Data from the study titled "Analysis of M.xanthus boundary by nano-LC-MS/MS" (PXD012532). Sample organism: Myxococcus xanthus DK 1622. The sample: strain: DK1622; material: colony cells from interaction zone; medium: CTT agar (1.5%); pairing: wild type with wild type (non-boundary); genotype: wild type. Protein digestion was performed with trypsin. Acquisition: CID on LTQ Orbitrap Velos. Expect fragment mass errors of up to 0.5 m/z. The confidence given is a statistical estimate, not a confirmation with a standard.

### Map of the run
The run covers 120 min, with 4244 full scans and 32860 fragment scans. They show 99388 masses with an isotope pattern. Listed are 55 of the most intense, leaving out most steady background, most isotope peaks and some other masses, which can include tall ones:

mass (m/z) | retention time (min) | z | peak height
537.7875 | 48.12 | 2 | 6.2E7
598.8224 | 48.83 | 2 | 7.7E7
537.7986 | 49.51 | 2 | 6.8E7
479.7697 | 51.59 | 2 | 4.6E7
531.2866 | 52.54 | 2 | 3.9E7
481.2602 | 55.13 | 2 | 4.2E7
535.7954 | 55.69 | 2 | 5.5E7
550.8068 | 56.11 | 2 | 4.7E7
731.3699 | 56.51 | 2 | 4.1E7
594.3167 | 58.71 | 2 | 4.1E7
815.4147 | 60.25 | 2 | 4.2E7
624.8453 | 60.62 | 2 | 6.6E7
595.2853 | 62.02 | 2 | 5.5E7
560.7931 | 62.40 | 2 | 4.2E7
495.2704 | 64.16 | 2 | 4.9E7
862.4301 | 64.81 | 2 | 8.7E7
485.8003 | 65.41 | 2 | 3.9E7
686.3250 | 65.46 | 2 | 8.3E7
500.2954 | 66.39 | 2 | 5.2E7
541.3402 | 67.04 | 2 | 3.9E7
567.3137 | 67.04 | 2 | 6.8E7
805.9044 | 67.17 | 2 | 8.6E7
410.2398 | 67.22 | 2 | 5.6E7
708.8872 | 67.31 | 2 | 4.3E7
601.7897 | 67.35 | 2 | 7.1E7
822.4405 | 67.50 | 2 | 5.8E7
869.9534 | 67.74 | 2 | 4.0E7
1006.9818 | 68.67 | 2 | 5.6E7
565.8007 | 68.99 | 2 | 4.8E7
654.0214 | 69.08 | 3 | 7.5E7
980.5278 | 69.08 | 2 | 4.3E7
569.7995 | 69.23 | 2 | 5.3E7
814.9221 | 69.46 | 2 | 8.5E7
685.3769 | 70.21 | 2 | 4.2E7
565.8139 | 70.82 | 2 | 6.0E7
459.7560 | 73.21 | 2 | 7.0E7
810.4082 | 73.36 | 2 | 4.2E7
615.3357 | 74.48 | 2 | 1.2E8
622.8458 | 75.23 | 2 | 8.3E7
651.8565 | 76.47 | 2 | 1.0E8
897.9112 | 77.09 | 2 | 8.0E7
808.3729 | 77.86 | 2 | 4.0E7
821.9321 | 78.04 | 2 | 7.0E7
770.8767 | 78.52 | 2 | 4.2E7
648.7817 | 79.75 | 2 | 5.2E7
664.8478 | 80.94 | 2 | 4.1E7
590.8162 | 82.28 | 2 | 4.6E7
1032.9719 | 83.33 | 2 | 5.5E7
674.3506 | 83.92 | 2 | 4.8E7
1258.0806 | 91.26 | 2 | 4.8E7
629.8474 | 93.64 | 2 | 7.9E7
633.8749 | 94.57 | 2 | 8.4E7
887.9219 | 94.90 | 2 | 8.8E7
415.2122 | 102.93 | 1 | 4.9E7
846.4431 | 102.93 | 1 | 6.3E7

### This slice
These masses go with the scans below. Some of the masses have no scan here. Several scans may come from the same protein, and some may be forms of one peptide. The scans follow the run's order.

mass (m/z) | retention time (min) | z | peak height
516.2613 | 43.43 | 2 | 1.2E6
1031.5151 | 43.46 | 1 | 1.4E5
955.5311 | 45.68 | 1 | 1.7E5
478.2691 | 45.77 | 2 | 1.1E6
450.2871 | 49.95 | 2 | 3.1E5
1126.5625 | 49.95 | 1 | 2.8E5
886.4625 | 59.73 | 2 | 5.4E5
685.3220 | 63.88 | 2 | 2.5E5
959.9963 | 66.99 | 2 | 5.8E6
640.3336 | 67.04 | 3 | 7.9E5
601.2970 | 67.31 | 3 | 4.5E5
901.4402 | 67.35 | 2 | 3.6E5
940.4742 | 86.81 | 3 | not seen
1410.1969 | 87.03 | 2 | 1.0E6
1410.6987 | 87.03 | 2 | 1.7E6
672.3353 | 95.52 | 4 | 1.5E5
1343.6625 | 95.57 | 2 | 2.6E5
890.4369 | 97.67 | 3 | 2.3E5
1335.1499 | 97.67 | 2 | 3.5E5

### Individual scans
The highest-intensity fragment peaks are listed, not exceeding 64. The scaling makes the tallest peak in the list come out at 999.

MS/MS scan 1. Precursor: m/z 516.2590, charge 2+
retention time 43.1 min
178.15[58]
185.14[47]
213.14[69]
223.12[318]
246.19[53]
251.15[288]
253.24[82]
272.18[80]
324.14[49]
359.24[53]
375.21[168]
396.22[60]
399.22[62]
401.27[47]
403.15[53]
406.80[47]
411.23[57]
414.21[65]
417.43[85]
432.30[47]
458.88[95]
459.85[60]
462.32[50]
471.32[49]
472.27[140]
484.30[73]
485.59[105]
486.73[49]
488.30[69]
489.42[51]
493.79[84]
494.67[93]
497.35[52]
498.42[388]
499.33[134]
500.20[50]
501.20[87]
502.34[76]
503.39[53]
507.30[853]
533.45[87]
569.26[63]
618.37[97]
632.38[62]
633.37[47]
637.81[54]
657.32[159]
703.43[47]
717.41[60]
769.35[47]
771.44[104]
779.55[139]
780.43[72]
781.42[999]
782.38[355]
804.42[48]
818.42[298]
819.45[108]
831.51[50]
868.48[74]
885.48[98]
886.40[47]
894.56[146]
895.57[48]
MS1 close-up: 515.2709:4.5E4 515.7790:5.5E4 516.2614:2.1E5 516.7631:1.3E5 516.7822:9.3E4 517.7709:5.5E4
Peaks accounted for:
a2	223.12
b2	251.15
y3	375.21
b3-H2O	396.22
b3	414.21
y4-H2O	472.27
prec-H2O 2+	507.30
y6	618.37
b6	657.32
y7	781.42
y7 13C	782.38
b8	885.48
b8 13C	886.40
y8	894.56
y8 13C	895.57
Sequence: HIYAGDLDK
Estimated probability: 0.99
Not ruled out: -
From: MotA/TolQ/ExbB proton channel family protein (MXAN_6862, Q1CX94)

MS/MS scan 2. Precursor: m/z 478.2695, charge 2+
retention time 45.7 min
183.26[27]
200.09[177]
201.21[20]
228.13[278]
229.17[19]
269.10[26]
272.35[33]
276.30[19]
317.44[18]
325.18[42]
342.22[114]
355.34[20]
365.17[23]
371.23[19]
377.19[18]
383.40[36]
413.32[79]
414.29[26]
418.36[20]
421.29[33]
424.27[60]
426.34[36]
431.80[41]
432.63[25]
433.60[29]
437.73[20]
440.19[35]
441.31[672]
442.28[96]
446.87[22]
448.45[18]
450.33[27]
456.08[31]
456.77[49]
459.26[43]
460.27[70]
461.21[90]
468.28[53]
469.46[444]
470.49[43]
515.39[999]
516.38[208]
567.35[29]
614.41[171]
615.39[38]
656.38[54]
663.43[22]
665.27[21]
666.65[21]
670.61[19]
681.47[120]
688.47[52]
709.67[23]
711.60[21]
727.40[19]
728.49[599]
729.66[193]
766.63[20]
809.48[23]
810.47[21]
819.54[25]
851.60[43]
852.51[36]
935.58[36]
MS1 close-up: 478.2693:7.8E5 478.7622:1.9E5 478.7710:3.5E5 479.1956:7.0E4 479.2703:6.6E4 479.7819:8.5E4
Peaks accounted for:
a2	200.09
b2	228.13
b3-NH3	325.18
b3	342.22
a4	413.32
y8 2+	421.29
b4-NH3	424.27
b4	441.31
b4 13C	442.28
prec-H2O 2+	469.46
y5	515.39
y5 13C	516.38
y6	614.41
y6 13C	615.39
y7	728.49
y7 13C	729.66
Sequence: NLNVPTAAR
Estimated probability: 0.99
Not ruled out: -
From: MotA/TolQ/ExbB proton channel family protein (MXAN_6862, Q1CX94)

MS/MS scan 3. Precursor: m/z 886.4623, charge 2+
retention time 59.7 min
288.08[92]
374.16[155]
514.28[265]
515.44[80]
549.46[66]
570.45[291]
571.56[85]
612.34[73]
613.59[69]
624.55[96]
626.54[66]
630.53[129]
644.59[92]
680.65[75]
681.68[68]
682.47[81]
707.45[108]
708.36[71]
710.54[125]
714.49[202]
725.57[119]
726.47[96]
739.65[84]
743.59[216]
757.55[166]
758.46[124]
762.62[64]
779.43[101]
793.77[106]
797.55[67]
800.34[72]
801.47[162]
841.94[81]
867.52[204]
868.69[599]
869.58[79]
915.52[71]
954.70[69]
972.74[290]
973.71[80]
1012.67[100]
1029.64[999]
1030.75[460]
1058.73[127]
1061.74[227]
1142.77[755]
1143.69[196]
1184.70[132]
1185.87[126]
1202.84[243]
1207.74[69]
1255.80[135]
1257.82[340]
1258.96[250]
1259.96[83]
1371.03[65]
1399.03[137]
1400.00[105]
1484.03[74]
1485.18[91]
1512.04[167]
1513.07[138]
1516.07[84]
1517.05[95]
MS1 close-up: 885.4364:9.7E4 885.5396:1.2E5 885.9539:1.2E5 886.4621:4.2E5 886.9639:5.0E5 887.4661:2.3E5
Peaks accounted for:
b3	288.08
y3 or a4	374.16
y5	570.45
y5 13C	571.56
b6-H2O	612.34
b6-NH3	613.59
b6	630.53
y7	714.49
b7-H2O	725.57
b7	743.59
y16 2+	793.77
b8	800.34
y8	801.47
y9	915.52
y10	972.74
y10 13C	973.71
y11-NH3	1012.67
y11	1029.64
y11 13C	1030.75
b11	1058.73
y12	1142.77
y12 13C	1143.69
b13-H2O	1184.70
b13	1202.84
y13	1255.80
y14	1371.03
b15	1399.03
b15 13C	1400.00
a16	1484.03
y15	1485.18
b16	1512.04
b16 13C	1513.07
Sequence: VSTNDIIGGNSGSPVINK
Estimated probability: 0.99
Not ruled out: -
From: Dipeptidyl-peptidase (MXAN_3774, Q1D5W7)

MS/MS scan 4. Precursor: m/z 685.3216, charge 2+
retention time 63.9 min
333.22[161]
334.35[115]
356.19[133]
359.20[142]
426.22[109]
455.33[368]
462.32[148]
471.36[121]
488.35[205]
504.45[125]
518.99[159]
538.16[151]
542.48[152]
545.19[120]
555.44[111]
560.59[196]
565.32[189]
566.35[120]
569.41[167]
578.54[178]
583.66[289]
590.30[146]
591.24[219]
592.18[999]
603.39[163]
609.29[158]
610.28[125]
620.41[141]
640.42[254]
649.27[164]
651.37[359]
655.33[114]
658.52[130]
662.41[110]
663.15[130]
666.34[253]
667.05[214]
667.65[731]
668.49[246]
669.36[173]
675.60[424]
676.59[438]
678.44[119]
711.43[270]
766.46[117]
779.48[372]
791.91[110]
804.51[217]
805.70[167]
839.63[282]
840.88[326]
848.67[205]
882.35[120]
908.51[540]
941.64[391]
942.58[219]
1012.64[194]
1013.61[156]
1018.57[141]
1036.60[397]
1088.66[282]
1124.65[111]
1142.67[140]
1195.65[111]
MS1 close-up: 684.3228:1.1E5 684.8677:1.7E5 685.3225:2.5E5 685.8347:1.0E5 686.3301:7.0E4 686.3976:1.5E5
Peaks accounted for:
y3	359.20
b4	462.32
y4-NH3	471.36
y4	488.35
y8 2+	518.99
b5	591.24
y9 2+	592.18
y5	651.37
prec-H2O 2+	676.59
y6	779.48
b7	882.35
y7	908.51
y8-H2O	1018.57
y8	1036.60
b9	1124.65
b10	1195.65
Sequence: DAFQEQYELAR
Estimated probability: 0.99
Not ruled out: -
From: Na+/H+ antiporter (MXAN_5112, Q1D257)

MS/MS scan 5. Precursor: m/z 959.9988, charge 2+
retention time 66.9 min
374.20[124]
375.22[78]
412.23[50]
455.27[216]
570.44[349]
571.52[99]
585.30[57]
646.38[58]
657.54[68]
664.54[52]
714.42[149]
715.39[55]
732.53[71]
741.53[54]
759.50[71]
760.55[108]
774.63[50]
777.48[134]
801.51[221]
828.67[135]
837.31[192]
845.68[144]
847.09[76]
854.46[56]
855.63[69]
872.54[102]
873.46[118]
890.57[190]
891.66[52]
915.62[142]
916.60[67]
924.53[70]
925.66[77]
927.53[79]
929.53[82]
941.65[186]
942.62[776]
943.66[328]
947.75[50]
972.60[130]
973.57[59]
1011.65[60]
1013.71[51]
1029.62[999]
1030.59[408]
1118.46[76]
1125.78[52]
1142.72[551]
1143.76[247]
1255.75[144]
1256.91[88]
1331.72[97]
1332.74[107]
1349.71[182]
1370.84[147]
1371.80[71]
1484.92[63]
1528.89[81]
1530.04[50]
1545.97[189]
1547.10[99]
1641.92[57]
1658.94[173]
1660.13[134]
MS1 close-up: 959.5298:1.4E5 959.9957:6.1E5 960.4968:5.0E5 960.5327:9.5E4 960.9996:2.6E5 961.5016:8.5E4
Compared with scan 3, this peptide measures about 147.07 Da heavier. Recurring here: that scan's y8, y9, y10, y11, y12, y13, y14 and y15. Shifted by that mass: scan 3's b6 to 777.48 (b7 here), b7 to 890.57 (b8 here), b8 to 947.75 (b9 here), b13 to 1349.71 (b14 here), b15 to 1545.97 (b16 here).
Peaks accounted for:
y3	374.20
y5	570.44
y5 13C	571.52
b6-H2O	646.38
y6	657.54
b6	664.54
y7	714.42
y7 13C	715.39
b7-H2O	759.50
b7-NH3	760.55
b7	777.48
y8	801.51
y17 2+	837.31
b8-H2O	872.54
b8-NH3	873.46
b8	890.57
b8 13C	891.66
y9	915.62
y9 13C	916.60
b9-H2O	929.53
b9	947.75
y10	972.60
y10 13C	973.57
y11-H2O	1011.65
y11	1029.62
y11 13C	1030.59
y12-NH3	1125.78
y12	1142.72
y12 13C	1143.76
y13	1255.75
y13 13C	1256.91
b14-H2O	1331.72
b14-NH3	1332.74
b14	1349.71
y14	1370.84
y14 13C	1371.80
y15	1484.92
b16-NH3	1528.89
b16-NH3 13C	1530.04
b16	1545.97
b16 13C	1547.10
b17-NH3	1641.92
b17	1658.94
b17 13C	1660.13
Sequence: FVSTNDIIGGNSGSPVINK
Estimated probability: 0.99
Not ruled out: -
From: Dipeptidyl-peptidase (MXAN_3774, Q1D5W7)

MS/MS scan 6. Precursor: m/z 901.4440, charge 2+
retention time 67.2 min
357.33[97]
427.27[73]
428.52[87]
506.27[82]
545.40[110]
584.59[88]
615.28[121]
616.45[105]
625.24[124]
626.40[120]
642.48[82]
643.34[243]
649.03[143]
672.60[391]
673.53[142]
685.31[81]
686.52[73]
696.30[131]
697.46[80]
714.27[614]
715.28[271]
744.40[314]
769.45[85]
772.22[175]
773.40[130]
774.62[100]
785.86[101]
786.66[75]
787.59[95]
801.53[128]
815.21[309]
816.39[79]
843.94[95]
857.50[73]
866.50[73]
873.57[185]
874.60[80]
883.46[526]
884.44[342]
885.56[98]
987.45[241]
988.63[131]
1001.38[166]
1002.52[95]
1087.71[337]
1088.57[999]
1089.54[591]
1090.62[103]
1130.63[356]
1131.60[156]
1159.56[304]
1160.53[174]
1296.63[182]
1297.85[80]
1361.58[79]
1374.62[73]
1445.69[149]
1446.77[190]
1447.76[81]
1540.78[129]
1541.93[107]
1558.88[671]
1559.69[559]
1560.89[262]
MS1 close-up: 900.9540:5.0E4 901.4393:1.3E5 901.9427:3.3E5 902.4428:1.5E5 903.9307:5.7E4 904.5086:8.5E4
Peaks accounted for:
y3	357.33
y4	428.52
b5	506.27
a6	615.28
b6-H2O	625.24
b6	643.34
y12 2+	649.03
y6	672.60
y6 13C	673.53
b7-H2O	696.30
b7	714.27
b7 13C	715.28
y7	801.53
b8	815.21
b8 13C	816.39
y9	987.45
y9 13C	988.63
b10	1001.38
b10 13C	1002.52
y10	1088.57
y10 13C	1089.54
b11	1130.63
b11 13C	1131.60
y11	1159.56
y11 13C	1160.53
y12	1296.63
b13	1374.62
b14	1445.69
b15-H2O	1540.78
b15-H2O 13C	1541.93
b15	1558.88
b15 13C	1559.69
Sequence: AGTFEHATGEEPFALPK
Estimated probability: 0.99
Not ruled out: -
From: Dipeptidyl-peptidase (MXAN_3774, Q1D5W7)

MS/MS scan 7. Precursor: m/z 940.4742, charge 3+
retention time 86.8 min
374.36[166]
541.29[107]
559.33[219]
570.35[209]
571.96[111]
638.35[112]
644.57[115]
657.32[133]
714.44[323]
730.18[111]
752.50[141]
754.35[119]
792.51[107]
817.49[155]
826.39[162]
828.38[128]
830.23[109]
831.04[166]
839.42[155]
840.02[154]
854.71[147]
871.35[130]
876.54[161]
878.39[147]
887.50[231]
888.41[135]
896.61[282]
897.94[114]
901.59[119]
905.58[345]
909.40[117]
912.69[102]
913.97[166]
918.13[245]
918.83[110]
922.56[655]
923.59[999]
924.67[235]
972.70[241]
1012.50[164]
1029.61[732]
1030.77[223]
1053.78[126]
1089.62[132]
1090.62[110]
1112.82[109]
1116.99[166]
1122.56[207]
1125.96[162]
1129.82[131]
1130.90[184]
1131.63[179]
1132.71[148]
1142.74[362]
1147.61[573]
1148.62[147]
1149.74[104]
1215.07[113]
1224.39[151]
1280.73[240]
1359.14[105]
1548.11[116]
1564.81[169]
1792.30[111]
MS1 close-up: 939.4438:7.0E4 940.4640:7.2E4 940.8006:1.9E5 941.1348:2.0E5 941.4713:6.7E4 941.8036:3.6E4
Compared with scan 5, this peptide measures about 900.42 Da heavier. Recurring here: that scan's y3, y5, y6, y7, y10, y11 and y12. Shifted by that mass: scan 5's b6 to 1564.81 (b15 here).
Peaks accounted for:
y3	374.36
b6-H2O	541.29
b6	559.33
y5	570.35
y12 2+	571.96
b7-H2O	638.35
y6	657.32
y7	714.44
b16 2+	839.42
b9	901.59
y10	972.70
y11	1029.61
y11 13C	1030.77
b21 2+	1053.78
y12	1142.74
b11	1147.61
b11 13C	1148.62
b15	1564.81
Sequence: ALDGTTPMNFVSTNDIIGGNSGSPVINK
Estimated probability: 0.90
Not ruled out: -
From: Dipeptidyl-peptidase (MXAN_3774, Q1D5W7)

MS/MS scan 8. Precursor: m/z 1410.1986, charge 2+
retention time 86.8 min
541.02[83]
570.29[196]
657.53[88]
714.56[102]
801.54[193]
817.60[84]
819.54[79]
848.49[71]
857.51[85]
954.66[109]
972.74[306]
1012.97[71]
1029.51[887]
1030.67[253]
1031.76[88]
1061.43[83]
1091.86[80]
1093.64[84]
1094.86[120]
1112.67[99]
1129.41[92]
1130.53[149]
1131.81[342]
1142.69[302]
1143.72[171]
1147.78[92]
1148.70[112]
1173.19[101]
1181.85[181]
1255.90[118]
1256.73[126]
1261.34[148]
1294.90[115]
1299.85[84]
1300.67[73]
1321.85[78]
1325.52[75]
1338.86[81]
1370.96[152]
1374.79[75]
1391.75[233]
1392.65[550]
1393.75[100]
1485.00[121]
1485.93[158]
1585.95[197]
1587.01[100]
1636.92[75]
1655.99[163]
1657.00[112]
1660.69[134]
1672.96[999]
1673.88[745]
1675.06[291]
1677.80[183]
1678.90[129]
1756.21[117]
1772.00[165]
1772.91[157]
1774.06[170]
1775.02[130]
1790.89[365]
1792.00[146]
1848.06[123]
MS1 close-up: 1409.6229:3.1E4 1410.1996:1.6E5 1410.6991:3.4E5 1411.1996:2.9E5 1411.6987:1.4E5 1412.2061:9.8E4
Same neutral mass as scan 7, at another charge and at about the same time. The peaks in common include that scan's b11, y5, y6, y7, y10, y11 and y12.
Peaks accounted for:
y5	570.29
y6	657.53
y7	714.56
y8	801.54
y10-H2O	954.66
y10	972.74
y11	1029.51
b11-NH3	1130.53
y12	1142.69
y12 13C	1143.72
b11	1147.78
y23 2+	1181.85
y13	1255.90
y14	1370.96
y27 2+	1374.79
y15	1485.00
y16	1585.95
y16 13C	1587.01
y17-NH3	1655.99
y17-NH3 13C	1657.00
b16-NH3	1660.69
y17	1672.96
y17 13C	1673.88
b16	1677.80
b16 13C	1678.90
y18	1772.00
b17	1790.89
b17 13C	1792.00
b18	1848.06
Sequence: ALDGTTPMNFVSTNDIIGGNSGSPVINK
Estimated probability: 0.99
Not ruled out: -
From: Dipeptidyl-peptidase (MXAN_3774, Q1D5W7)

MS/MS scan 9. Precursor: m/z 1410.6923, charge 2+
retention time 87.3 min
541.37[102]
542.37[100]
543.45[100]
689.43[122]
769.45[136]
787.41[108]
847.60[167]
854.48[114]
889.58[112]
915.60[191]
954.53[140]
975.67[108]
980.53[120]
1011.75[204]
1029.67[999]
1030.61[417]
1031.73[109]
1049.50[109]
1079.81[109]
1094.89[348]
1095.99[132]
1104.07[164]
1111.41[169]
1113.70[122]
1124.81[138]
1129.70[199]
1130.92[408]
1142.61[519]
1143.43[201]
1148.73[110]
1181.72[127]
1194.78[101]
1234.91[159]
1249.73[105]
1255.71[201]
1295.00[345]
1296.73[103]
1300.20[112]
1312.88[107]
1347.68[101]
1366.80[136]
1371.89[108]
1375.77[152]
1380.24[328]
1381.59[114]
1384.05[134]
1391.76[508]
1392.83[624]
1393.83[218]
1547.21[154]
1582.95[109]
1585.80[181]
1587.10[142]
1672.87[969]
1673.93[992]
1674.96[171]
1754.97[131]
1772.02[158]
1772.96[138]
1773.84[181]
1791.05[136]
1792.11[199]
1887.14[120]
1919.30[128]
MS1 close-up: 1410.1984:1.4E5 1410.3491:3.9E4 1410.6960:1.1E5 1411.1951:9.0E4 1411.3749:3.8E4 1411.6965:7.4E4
Peaks accounted for:
b6-H2O	541.37
b8-H2O	769.45
b8	787.41
y9	915.60
y10-H2O	954.53
y11	1029.67
y11 13C	1030.61
y22 2+	1130.92
y12	1142.61
y12 13C	1143.43
y23 2+	1181.72
y13	1255.71
y16	1585.80
y17	1672.87
y17 13C	1673.93
y18	1772.02
y18 13C	1772.96
b17-NH3	1773.84
Sequence: ALDGTTPMNFVSTNDIIGGNSGSPVINK selected as M+1
Estimated probability: 0.80
Not ruled out: ALDGTTPMN(+0.98)FVSTNDIIGGNSGSPVINK (0.05)
From: Dipeptidyl-peptidase (MXAN_3774, Q1D5W7)

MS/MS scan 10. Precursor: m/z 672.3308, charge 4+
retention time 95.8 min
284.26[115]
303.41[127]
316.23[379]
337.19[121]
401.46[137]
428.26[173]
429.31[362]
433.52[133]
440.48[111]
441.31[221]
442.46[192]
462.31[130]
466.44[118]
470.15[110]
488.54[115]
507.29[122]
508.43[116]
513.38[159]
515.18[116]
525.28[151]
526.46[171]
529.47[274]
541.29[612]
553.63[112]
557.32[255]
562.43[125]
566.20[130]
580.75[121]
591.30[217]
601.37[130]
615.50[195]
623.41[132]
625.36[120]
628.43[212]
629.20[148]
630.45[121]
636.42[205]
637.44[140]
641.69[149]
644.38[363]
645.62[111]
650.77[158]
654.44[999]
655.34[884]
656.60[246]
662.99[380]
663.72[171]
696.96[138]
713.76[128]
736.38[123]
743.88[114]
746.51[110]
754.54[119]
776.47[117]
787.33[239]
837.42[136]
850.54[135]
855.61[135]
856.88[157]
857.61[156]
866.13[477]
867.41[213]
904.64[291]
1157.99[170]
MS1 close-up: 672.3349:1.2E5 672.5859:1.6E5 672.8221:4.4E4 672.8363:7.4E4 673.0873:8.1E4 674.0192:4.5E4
Peaks accounted for:
y7 2+	401.46
y4	428.26
b5-H2O or b10 2+	507.29
b5	525.28
y5-H2O	557.32
y6-H2O	654.44
b7-H2O	736.38
b7	754.54
y15 2+	837.42
b16 2+	850.54
y16 2+	866.13
b8-H2O	867.41
Sequence: QVSPITQMAGTFEHATGEEPFALPK
Estimated probability: 0.99
Not ruled out: -
From: Dipeptidyl-peptidase (MXAN_3774, Q1D5W7)

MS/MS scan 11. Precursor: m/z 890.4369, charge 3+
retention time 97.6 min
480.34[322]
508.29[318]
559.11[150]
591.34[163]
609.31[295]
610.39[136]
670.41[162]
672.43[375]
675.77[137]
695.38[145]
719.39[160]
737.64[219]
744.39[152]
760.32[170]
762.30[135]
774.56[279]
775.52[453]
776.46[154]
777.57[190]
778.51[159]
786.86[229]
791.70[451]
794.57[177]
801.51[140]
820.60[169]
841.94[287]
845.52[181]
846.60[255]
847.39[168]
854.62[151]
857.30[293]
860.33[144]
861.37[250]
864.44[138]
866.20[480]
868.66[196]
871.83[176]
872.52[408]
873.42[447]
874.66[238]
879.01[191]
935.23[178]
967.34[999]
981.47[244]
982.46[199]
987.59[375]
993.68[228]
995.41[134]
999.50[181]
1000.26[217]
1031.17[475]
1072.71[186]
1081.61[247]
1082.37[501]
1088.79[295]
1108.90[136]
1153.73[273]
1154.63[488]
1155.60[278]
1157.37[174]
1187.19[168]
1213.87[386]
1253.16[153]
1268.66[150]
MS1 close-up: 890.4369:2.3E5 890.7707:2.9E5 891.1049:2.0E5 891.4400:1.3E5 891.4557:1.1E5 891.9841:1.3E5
Relative to scan 10, the neutral mass is about 17.01 Da lighter. Recurring here: that scan's y16 2+. Shifted by that mass, divided by the ion's charge: that scan's b5 to 508.29, b16 2+ to 841.94.
Peaks accounted for:
a5	480.34
b5	508.29
b6-H2O	591.34
b6	609.31
b6 13C	610.39
y6	672.43
b7-H2O	719.39
y14 2+	786.86
b15 2+ or y22 3+	791.70
y7	801.51
b16 2+	841.94
y16 2+	866.20
b18 2+	935.23
y18 2+	967.34
y9	987.59
b19 2+	999.50
y19 2+	1031.17
y20 2+	1081.61
b22 2+	1157.37
b23 2+	1213.87
Sequence: (-17.03)-QVSPITQMAGTFEHATGEEPFALPK
Estimated probability: 0.99
Not ruled out: -
From: Dipeptidyl-peptidase (MXAN_3774, Q1D5W7)

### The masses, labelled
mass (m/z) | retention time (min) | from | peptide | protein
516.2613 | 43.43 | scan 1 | HIYAGDLDK | MotA/TolQ/ExbB proton channel family protein (Q1CX94)
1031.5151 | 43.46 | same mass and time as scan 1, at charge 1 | HIYAGDLDK | MotA/TolQ/ExbB proton channel family protein (Q1CX94)
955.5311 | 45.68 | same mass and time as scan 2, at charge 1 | NLNVPTAAR | MotA/TolQ/ExbB proton channel family protein (Q1CX94)
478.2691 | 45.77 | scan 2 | NLNVPTAAR | MotA/TolQ/ExbB proton channel family protein (Q1CX94)
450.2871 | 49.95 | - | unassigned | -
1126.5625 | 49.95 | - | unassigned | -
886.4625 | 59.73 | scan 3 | VSTNDIIGGNSGSPVINK | Dipeptidyl-peptidase (Q1D5W7)
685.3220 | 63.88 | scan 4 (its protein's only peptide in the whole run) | DAFQEQYELAR | Na+/H+ antiporter (Q1D257) (rests on one peptide)
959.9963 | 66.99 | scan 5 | FVSTNDIIGGNSGSPVINK | Dipeptidyl-peptidase (Q1D5W7)
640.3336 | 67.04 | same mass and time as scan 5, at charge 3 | FVSTNDIIGGNSGSPVINK | Dipeptidyl-peptidase (Q1D5W7)
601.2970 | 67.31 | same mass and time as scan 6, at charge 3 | AGTFEHATGEEPFALPK | Dipeptidyl-peptidase (Q1D5W7)
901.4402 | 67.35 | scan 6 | AGTFEHATGEEPFALPK | Dipeptidyl-peptidase (Q1D5W7)
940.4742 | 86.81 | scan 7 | ALDGTTPMNFVSTNDIIGGNSGSPVINK | Dipeptidyl-peptidase (Q1D5W7)
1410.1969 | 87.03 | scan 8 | ALDGTTPMNFVSTNDIIGGNSGSPVINK | Dipeptidyl-peptidase (Q1D5W7)
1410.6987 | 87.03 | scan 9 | ALDGTTPMNFVSTNDIIGGNSGSPVINK selected as M+1 (uncertain) | Dipeptidyl-peptidase (Q1D5W7)
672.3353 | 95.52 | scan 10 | QVSPITQMAGTFEHATGEEPFALPK | Dipeptidyl-peptidase (Q1D5W7)
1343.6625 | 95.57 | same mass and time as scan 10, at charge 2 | QVSPITQMAGTFEHATGEEPFALPK | Dipeptidyl-peptidase (Q1D5W7)
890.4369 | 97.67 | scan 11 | (-17.03)-QVSPITQMAGTFEHATGEEPFALPK | Dipeptidyl-peptidase (Q1D5W7)
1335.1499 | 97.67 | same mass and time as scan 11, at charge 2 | (-17.03)-QVSPITQMAGTFEHATGEEPFALPK | Dipeptidyl-peptidase (Q1D5W7)

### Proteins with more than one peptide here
- Scans 1 and 2: 2 peptides of MotA/TolQ/ExbB proton channel family protein (MXAN_6862, Q1CX94). These scans cover residues 76-84 and 234-242 of its 245 residues.
- Scans 3, 5, 6, 7, 8, 9, 10 and 11: 5 peptides of Dipeptidyl-peptidase (MXAN_3774, Q1D5W7). These scans cover residues 585-609 and 617-644 of its 714 residues.